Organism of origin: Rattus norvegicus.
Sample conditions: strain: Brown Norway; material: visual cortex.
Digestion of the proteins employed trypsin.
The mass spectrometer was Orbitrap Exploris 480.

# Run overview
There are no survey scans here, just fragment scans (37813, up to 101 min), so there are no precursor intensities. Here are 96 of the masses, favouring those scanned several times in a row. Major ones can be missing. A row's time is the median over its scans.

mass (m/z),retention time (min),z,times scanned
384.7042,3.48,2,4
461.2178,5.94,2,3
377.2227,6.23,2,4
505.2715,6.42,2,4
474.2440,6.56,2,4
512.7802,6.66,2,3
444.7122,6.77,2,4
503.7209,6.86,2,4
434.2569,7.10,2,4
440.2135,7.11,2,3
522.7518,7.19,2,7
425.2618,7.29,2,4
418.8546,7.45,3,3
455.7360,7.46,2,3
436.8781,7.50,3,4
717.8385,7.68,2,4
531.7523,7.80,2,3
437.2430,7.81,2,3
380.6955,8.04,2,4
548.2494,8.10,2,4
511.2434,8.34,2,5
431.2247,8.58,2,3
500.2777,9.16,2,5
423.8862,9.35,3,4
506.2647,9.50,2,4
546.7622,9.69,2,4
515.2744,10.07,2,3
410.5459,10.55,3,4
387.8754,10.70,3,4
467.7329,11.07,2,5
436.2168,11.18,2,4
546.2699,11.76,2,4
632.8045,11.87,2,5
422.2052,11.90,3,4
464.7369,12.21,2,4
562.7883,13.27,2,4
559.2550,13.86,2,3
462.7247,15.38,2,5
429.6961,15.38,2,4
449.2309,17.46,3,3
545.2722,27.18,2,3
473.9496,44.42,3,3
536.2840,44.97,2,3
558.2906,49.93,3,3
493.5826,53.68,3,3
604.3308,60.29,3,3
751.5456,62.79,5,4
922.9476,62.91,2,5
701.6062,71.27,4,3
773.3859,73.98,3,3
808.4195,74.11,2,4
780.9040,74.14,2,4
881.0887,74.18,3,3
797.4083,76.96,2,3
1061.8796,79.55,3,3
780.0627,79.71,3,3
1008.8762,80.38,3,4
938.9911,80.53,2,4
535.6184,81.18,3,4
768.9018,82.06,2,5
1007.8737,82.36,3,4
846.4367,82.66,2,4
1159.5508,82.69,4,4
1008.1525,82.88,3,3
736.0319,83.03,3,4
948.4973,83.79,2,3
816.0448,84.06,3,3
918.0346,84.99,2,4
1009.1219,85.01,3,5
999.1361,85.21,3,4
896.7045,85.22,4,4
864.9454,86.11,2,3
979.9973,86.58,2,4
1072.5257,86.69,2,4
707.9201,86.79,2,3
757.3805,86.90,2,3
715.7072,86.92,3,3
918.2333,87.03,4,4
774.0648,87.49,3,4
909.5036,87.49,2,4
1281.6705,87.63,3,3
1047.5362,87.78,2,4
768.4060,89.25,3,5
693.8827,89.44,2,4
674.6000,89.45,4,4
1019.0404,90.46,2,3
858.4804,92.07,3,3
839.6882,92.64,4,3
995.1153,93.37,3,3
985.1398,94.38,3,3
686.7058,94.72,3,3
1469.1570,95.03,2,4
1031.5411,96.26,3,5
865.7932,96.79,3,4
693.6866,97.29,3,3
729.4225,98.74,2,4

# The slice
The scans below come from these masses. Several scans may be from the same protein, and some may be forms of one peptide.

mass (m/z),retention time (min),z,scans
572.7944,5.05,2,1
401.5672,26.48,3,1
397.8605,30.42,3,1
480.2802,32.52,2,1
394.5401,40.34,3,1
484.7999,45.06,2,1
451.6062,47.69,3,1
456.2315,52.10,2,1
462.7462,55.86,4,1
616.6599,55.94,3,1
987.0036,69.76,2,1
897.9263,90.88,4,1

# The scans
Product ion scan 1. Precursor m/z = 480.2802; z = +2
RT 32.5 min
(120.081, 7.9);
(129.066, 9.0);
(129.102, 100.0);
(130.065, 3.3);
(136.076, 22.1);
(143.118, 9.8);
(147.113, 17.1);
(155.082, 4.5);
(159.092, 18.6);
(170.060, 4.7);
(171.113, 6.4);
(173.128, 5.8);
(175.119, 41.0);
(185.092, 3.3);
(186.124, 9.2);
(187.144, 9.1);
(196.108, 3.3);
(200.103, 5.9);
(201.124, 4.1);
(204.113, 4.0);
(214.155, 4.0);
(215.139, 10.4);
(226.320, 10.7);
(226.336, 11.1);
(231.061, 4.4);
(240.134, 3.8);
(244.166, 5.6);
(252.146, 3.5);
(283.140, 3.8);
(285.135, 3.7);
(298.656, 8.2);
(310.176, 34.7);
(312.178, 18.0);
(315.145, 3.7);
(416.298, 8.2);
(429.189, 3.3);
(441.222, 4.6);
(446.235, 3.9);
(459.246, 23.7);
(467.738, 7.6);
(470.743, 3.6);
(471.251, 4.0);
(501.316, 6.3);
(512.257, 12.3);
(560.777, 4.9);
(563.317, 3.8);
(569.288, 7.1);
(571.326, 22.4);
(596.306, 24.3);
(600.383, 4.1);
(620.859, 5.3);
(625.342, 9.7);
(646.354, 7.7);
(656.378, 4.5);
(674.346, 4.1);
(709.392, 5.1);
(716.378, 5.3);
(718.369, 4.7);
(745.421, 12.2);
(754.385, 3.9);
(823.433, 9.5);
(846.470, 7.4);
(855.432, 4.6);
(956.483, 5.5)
Possible peptides:
1. LTVDDIRK (confidence 85%)
Annotated peaks:
- y1+ +K, 147.11
- y3+ +IR, 416.30
- y5+ +DD, 646.35
- y6+ +V, 745.42
- y7+ +T, 846.47
- b2+ +LT, 215.14
- y1-H2O+, 129.10
- a2+, 187.14
Likely co-fragmented peptide: LKQITTELAEHR [z=3] - y1+ 175.12, y2+ 312.18, y3+ 441.22, y4+ 512.26, y5+ 625.34, y6+ 754.39, y7+ 855.43, y8+ 956.48

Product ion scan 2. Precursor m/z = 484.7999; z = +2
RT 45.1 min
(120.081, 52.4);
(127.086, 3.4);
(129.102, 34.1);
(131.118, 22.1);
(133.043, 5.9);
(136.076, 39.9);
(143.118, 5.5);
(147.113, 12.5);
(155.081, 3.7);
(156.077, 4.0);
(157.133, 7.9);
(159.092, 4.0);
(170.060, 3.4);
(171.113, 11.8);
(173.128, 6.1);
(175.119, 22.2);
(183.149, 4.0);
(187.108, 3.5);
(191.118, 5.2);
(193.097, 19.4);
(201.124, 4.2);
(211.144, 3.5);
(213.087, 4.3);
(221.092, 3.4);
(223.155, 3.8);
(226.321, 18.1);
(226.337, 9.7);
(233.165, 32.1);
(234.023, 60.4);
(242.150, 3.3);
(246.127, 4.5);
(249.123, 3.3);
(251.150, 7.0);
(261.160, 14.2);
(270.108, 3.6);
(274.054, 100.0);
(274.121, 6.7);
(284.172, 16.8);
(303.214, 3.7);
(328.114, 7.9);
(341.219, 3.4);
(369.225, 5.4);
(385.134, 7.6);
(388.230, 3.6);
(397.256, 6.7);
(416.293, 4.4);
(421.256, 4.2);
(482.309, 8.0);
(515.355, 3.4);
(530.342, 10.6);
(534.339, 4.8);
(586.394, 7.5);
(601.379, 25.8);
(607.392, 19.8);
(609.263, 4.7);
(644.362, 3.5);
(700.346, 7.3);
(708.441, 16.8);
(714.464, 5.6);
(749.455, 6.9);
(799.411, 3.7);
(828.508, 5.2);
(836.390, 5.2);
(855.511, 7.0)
Possible peptides:
1. IFTPLLHK (confidence 99%)
Annotated peaks:
- y1+ +K, 147.11
- y2+ +H, 284.17
- y3+ +L, 397.26
- y5+ +PL, 607.39
- y6+ +T, 708.44
- y7+ +F, 855.51
- b2+ +IF, 261.16
- y1-H2O+, 129.10
- a2+, 233.17
- imm. F, 120.08
Likely co-fragmented peptide: LC[Carbamidomethyl]PTHADSLNNLANIKR [z=4] - y1+ 175.12, b2+ 274.12, y2+ 303.21, y4+ 530.34, y5+ 601.38, y6+ 714.46, y7+ 828.51

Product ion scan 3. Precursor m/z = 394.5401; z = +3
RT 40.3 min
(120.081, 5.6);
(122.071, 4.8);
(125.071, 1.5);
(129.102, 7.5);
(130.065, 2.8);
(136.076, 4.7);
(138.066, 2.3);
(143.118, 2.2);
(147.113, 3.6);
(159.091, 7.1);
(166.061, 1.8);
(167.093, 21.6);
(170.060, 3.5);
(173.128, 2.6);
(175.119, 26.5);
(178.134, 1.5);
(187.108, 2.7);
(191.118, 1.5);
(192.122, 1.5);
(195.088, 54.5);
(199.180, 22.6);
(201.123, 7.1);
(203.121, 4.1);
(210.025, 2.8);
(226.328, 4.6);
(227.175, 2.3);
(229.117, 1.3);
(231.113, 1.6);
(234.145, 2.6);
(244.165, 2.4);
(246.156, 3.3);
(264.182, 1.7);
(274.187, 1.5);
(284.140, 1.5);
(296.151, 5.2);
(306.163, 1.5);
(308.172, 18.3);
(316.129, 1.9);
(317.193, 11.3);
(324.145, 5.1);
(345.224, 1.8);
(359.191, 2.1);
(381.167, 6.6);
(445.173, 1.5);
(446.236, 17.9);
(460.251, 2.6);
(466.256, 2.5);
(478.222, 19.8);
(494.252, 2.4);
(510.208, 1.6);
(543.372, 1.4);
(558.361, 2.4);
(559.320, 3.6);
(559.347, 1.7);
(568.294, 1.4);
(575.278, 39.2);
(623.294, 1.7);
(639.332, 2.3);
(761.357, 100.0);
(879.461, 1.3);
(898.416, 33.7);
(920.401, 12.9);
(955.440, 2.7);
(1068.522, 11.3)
Possible peptides:
1. LLGHWEEAAR (confidence 99%)
Annotated peaks:
- y1+ +R, 175.12
- y2+ +A, 246.16
- y3+ +A, 317.19
- y4+ +E, 446.24
- y5+ +E, 575.28
- y6+ +W, 761.36
- y7+ +H, 898.42
- y8+ +G, 955.44
- y8++, 478.22
- y9+ +L, 1068.52
- b2+ +LL, 227.18
- a2+, 199.18
- int(GH-CO), 167.09
- int(GH), 195.09
- int(HW-CO), 296.15
- int(LGH), 308.17
- int(WE), 316.13
- int(HW), 324.15
- int(GHW), 381.17
- int(WEE), 445.17
- int(LGHW), 494.25
- int(GHWE), 510.21
- imm. W, 159.09

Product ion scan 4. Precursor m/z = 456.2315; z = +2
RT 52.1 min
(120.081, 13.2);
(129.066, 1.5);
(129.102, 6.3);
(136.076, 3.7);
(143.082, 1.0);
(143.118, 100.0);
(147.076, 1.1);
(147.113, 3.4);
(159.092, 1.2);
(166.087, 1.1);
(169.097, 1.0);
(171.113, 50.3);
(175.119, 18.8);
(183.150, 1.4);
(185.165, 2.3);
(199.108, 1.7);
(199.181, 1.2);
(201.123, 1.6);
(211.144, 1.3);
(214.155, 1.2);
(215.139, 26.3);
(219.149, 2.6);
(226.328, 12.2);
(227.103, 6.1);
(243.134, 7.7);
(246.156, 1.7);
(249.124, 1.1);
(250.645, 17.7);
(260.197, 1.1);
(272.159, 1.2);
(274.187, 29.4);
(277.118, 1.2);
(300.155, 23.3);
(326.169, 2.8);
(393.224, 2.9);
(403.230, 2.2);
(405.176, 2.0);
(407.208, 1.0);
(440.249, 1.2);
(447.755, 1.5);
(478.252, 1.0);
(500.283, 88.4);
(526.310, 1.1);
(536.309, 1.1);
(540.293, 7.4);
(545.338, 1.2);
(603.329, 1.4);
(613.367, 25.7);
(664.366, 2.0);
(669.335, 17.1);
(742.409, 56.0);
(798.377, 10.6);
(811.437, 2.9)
Possible peptides:
1. LEEFFAR (confidence 90%)
Annotated peaks:
- y1+ +R, 175.12
- y2+ +A, 246.16
- y3+ +F, 393.22
- y4+ +F, 540.29
- y5+ +E, 669.34
- y6+ +E, 798.38
- b2+ +LE, 243.13
- y5-H2O++, 326.17
- a2+, 215.14
- imm. F, 120.08

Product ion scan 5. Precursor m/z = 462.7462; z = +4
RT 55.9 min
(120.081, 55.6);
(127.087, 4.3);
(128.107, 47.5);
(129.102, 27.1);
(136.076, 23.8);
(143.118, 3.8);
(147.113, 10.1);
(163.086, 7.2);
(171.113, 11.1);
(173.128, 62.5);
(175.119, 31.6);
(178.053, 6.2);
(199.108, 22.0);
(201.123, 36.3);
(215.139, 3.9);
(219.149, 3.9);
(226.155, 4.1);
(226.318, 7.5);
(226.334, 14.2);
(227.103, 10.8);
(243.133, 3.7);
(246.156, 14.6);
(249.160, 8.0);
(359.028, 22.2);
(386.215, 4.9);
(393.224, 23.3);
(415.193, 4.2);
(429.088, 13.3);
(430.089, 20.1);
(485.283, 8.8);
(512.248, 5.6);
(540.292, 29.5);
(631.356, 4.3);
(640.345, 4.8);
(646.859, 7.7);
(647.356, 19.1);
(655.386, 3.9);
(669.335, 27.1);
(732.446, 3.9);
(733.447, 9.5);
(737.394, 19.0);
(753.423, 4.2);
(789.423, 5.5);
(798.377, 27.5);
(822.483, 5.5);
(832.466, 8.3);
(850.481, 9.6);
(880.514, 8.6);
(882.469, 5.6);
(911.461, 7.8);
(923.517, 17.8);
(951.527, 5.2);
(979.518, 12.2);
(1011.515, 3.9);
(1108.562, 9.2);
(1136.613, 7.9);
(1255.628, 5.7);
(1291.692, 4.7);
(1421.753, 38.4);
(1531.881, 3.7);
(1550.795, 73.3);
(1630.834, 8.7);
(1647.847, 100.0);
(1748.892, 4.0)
Compared with scan 4, this peptide measures about 936.51 Da heavier. Shared peaks include that scan's y1+, y2+, y3+, y4+, y5+ and y6+.
Possible peptides:
1. VTPEERPKLEEFFAR (confidence 99%)
Annotated peaks:
- y1+ +R, 175.12
- y2+ +A, 246.16
- y3+ +F, 393.22
- y4+ +F, 540.29
- y5+ +E, 669.34
- y6+ +E, 798.38
- y7+ +L, 911.46
- y9+ +PK, 1136.61
- y10++ +R, 646.86
- y11+ +E, 1421.75
- y12+ +E, 1550.80
- y13+ +P, 1647.85
- y14+ +T, 1748.89
- b2+ +VT, 201.12
- y13-NH3+, 1630.83
- a2+, 173.13
- int(TP-CO), 171.11
- int(TP), 199.11
- int(LE-CO), 215.14
- int(PK), 226.16
- int(PE), 227.10
- int(LE), 243.13
- int(EER), 415.19
- int(PEER), 512.25
- int(PEERPK), 737.39
- imm. F, 120.08

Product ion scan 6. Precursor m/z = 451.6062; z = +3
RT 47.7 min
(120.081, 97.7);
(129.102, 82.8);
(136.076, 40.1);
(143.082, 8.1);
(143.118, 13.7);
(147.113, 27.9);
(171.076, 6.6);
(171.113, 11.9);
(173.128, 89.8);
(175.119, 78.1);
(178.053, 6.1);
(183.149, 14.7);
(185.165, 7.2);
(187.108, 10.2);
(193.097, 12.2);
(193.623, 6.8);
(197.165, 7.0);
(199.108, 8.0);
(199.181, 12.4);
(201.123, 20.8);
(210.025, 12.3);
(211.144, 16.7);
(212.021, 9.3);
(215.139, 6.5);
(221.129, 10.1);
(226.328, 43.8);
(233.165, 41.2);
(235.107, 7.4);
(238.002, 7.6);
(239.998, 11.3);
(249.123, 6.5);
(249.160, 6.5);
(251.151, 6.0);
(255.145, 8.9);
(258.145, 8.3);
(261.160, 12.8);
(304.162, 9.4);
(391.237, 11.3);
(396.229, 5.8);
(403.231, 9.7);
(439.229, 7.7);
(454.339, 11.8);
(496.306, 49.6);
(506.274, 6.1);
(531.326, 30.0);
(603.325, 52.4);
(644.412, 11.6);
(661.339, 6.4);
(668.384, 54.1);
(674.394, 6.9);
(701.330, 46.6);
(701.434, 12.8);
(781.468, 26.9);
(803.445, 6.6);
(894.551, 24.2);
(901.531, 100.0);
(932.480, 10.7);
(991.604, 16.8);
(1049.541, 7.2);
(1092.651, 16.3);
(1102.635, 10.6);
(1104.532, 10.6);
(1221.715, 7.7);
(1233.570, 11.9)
Relative to scan 2, this peptide measures about 384.21 Da heavier. The peaks in common include that scan's b2+. Shifted by that mass: scan 2's y1+ to 531.33 (y4+ here), y2+ to 668.38 (y5+ here), y3+ to 781.47 (y6+ here), y5+ to 991.60 (y8+ here), y6+ to 1092.65 (y9+ here).
Possible peptides:
1. IFTPLLHKIDR (confidence 99%)
Annotated peaks:
- y1+ +R, 175.12
- y3+ +ID, 403.23
- y4+ +K, 531.33
- y5+ +H, 668.38
- y6+ +L, 781.47
- y6++, 391.24
- y7+ +L, 894.55
- y8+ +P, 991.60
- y8++, 496.31
- y9+ +T, 1092.65
- b2+ +IF, 261.16
- y10-H2O+, 1221.72
- a2+, 233.17
- imm. F, 120.08

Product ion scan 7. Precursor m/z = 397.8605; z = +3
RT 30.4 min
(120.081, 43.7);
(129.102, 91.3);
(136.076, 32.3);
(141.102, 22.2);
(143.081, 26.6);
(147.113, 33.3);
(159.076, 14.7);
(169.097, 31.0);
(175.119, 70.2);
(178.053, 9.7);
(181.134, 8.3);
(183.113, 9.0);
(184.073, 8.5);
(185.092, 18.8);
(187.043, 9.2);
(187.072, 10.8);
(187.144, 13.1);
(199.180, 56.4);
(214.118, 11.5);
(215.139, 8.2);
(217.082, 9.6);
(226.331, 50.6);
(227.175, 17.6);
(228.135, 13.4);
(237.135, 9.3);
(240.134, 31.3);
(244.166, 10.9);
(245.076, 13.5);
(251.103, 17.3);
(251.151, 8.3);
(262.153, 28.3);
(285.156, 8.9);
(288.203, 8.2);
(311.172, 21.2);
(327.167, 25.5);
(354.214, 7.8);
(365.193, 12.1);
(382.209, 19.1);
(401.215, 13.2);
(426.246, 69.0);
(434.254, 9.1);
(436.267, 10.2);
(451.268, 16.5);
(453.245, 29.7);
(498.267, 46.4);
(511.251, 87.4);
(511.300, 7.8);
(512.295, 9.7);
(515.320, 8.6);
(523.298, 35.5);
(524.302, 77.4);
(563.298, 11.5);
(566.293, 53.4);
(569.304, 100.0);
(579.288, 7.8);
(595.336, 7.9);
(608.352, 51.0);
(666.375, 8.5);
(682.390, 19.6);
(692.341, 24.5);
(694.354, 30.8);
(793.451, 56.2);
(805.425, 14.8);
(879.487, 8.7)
Possible peptides:
1. AADELEEMKR (confidence 90%)
Annotated peaks:
- y1+ +R, 175.12
- y3+ +MK, 434.25
- y4+ +E, 563.30
- y5+ +E, 692.34
- y6+ +L, 805.43
- b2+ +AA, 143.08
Likely co-fragmented peptide: AAPAAAAAAPPGPR [z=3] - b3+ 240.13, b4+ 311.17, b5+ 382.21, y4+ 426.25, b6+ 453.25, y5+ 523.30

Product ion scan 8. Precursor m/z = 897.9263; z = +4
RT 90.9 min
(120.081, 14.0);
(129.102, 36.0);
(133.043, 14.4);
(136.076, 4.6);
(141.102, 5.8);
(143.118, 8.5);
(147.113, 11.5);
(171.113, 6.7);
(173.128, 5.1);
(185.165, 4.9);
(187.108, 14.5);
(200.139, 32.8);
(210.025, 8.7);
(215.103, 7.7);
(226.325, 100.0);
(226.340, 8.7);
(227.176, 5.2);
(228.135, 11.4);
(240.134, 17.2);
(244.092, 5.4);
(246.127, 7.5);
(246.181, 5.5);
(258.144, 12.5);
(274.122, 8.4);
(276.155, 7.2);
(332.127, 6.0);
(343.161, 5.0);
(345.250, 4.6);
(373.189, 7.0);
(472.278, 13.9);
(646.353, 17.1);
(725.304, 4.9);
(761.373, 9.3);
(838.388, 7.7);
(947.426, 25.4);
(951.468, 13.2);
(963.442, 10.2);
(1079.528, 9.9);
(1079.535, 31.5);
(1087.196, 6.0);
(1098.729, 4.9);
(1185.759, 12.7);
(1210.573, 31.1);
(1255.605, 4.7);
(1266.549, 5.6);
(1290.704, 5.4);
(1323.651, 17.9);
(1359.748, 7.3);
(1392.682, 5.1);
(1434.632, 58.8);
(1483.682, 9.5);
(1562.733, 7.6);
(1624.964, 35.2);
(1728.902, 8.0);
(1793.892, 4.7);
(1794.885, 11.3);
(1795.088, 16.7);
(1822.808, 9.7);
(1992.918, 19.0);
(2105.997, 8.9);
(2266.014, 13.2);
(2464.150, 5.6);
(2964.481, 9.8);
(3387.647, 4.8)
Possible peptides:
1. DVMQNHLLQMLC[Carbamidomethyl]LVAMEKPASTDSDDVRDEK (confidence 98%)
Annotated peaks:
- y1+ +K, 147.11
- y2+ +E, 276.16
- y5+ +VRD, 646.35
- y6+ +D, 761.37
- y8+ +SD, 963.44
- y11+ +STD, 1266.55
- y13+ +PA, 1434.63
- y14+ +K, 1562.73
- y16+ +ME, 1822.81
- y17++ +A, 947.43
- y18+ +V, 1992.92
- y19+ +L, 2106.00
- y20+ +C[Carbamidomethyl], 2266.01
- b2+ +DV, 215.10
- b6+, 725.30
- b7+ +L, 838.39
- b8+ +L, 951.47
- b9+ +Q, 1079.53
- b10+ +M, 1210.57
- b11+ +L, 1323.65
- b12+ +C[Carbamidomethyl], 1483.68
- y1-H2O+, 129.10
- y2-H2O+, 258.14
- a2+, 187.11
- int(AME), 332.13
- int(LQM), 373.19
- imm. C(cam), 133.04

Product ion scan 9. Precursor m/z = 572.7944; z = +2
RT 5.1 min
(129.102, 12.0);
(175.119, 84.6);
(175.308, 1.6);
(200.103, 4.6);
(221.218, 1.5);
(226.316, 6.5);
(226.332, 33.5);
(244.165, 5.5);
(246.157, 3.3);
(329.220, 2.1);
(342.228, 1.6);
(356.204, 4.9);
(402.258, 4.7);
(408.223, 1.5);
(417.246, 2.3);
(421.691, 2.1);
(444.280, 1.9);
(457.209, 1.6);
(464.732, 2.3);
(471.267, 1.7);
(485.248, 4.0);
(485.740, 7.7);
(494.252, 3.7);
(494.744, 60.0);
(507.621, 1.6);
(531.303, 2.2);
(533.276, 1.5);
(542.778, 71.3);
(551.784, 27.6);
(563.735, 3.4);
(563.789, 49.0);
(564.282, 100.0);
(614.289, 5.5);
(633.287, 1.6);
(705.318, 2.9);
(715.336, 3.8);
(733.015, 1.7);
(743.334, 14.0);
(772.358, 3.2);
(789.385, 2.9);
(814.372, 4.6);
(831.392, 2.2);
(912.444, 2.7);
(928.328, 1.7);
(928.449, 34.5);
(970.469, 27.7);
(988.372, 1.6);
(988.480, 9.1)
Possible peptides:
1. AQREEEARR (confidence 99%)
Annotated peaks:
- y1+ +R, 175.12
- y3+ +AR, 402.26
- y4+ +E, 531.30
- y6+ +EE, 789.39
- b2+ +AQ, 200.10
- b3+ +R, 356.20
- b4+ +E, 485.25
- b5+ +E, 614.29
- b6+ +E, 743.33
- b7+ +A, 814.37
- b8+ +R, 970.47
- b8++, 485.74
- y6-NH3+, 772.36
- y7-NH3+, 928.45
- y7-NH3++, 464.73
- a6+, 715.34
- p-H2O++, 563.79
- p-NH3++, 564.28

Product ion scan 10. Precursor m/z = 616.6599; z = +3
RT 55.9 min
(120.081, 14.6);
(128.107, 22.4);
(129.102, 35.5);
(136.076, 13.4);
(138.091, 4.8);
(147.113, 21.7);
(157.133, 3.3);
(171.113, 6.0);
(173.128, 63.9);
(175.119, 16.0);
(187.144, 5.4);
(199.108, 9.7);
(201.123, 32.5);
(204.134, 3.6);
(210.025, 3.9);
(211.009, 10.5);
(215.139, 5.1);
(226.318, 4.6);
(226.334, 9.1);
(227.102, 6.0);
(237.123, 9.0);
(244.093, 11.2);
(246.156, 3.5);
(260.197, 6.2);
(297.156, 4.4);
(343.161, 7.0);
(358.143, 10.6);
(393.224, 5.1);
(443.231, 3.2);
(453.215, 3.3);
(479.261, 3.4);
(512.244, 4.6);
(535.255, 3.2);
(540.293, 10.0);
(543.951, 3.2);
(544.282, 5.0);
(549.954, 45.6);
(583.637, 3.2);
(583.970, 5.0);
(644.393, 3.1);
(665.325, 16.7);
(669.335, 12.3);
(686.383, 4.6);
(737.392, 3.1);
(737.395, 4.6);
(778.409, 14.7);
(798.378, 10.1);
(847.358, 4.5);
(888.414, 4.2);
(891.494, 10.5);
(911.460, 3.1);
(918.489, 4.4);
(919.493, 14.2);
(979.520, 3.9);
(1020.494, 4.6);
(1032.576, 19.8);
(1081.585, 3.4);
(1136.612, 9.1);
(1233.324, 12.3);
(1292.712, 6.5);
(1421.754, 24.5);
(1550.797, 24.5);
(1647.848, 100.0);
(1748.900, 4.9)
Same neutral mass as scan 5, in a different charge state and at about the same time. The peaks in common include that scan's y5+, y6+, y7+, y9+, y11+, y12+, y13+ and y14+.
Possible peptides:
1. VTPEERPKLEEFFAR (confidence 99%)
Annotated peaks:
- y1+ +R, 175.12
- y2+ +A, 246.16
- y3+ +F, 393.22
- y4+ +F, 540.29
- y5+ +E, 669.34
- y6+ +E, 798.38
- y7+ +L, 911.46
- y9+ +PK, 1136.61
- y10+ +R, 1292.71
- y11+ +E, 1421.75
- y12+ +E, 1550.80
- y13+ +P, 1647.85
- y13+++, 549.95
- y14+ +T, 1748.90
- y14+++, 583.64
- b2+ +VT, 201.12
- b8-H2O+, 919.49
- b9-H2O+, 1032.58
- a2+, 173.13
- int(TP-CO), 171.11
- int(TP), 199.11
- int(PE), 227.10
- int(PEER), 512.24
- int(PEERPK), 737.40
- imm. F, 120.08
- y14+++ isotope, 583.97

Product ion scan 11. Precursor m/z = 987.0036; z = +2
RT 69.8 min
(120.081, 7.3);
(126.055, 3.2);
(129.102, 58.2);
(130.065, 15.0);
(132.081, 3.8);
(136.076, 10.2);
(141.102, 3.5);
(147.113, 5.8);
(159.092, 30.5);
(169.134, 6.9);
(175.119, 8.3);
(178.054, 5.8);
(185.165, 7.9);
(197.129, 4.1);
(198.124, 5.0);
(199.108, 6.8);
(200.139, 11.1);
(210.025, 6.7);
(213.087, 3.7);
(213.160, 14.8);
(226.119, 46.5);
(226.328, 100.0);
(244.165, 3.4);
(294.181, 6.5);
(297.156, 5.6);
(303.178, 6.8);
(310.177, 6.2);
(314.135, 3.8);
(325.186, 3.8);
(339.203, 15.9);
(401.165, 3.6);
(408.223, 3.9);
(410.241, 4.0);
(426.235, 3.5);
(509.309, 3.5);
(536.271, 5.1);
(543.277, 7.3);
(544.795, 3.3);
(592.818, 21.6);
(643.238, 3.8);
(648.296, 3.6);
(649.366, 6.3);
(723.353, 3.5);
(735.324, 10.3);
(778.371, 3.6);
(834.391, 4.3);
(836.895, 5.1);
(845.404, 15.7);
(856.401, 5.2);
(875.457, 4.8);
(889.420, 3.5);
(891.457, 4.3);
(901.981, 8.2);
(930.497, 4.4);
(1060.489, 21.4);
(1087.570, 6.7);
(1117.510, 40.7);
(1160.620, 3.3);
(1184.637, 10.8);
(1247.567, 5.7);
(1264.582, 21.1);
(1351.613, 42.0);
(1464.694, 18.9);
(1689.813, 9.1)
Possible peptides:
1. VLAPQISFGPEVSSEEQR (confidence 99%)
Annotated peaks:
- y1+ +R, 175.12
- y2+ +Q, 303.18
- y5+ +SEE, 648.30
- y6+ +S, 735.32
- y7+ +V, 834.39
- y9+ +PE, 1060.49
- y10+ +G, 1117.51
- y11+ +F, 1264.58
- y12+ +S, 1351.61
- y13+ +I, 1464.69
- y15+ +PQ, 1689.81
- y15++, 845.40
- b2+ +VL, 213.16
- b5+ +APQ, 509.31
- y15-NH3++, 836.90
- a2+, 185.17
- int(APQ), 297.16
- int(PQI), 339.20
- int(LAPQ), 410.24
- int(PQIS), 426.24
- imm. F, 120.08

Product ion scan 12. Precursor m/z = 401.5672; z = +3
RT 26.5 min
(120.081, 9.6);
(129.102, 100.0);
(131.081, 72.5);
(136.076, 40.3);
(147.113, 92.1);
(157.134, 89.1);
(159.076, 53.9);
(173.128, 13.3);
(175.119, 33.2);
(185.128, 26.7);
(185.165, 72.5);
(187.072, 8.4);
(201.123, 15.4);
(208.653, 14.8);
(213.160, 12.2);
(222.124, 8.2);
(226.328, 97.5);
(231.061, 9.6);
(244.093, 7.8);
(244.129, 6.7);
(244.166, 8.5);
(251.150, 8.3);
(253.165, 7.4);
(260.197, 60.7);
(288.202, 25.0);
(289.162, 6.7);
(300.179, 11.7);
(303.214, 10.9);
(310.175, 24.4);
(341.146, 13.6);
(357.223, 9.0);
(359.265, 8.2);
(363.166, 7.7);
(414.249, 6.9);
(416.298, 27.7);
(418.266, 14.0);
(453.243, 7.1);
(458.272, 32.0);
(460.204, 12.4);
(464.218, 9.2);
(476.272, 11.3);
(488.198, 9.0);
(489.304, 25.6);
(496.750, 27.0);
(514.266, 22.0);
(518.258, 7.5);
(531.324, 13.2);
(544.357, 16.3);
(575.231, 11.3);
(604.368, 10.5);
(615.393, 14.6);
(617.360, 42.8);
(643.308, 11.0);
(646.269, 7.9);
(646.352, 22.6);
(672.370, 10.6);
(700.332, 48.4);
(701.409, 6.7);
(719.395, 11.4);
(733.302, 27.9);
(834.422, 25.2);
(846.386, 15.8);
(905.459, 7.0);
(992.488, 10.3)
Compared with scan 1, this peptide measures about 243.13 Da heavier. Recurring here: scan 1's y1+, y3+ and y5+. Shifted by that mass: that scan's b2+ to 458.27 (b4+ here).
Possible peptides:
1. SRLTVDDIRK (confidence 99%)
Annotated peaks:
- y1+ +K, 147.11
- y2+ +R, 303.21
- y3+ +I, 416.30
- y3++, 208.65
- y4+ +D, 531.32
- y5+ +D, 646.35
- b3+ +SRL, 357.22
- b4+ +T, 458.27
- b6+ +VD, 672.37
- y1-H2O+, 129.10

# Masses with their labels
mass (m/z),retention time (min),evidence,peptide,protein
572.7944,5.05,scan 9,AQREEEARR,St13
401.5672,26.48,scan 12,SRLTVDDIRK,G6pdx
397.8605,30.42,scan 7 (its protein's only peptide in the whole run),AADELEEMKR,Tceal1 (rests on one peptide)
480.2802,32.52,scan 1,LTVDDIRK,G6pdx (or a close relative)
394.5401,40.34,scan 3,LLGHWEEAAR,St13
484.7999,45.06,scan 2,IFTPLLHK,G6pdx
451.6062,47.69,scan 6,IFTPLLHKIDR,G6pdx
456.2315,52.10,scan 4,LEEFFAR,G6pdx
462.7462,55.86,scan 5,VTPEERPKLEEFFAR,G6pdx
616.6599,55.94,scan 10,VTPEERPKLEEFFAR,G6pdx
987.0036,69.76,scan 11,VLAPQISFGPEVSSEEQR,Nqo2
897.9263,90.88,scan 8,DVMQNHLLQMLC[Carbamidomethyl]LVAMEKPASTDSDDVRDEK,G6pdx

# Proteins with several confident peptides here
- Scans 1, 2, 4, 5, 6, 8, 10 and 12: 7 peptides of Glucose-6-phosphate 1-dehydrogenase (G6pdx, P05370). These scans cover residues 73-82, 90-104, 258-288 and 464-474 of its 515 residues. 1 of the peptides could also come from a close relative.
- Scans 3 and 9: 2 peptides of Hsc70-interacting protein (St13, P50503). These scans cover residues 193-202 and 263-271 of its 368 residues.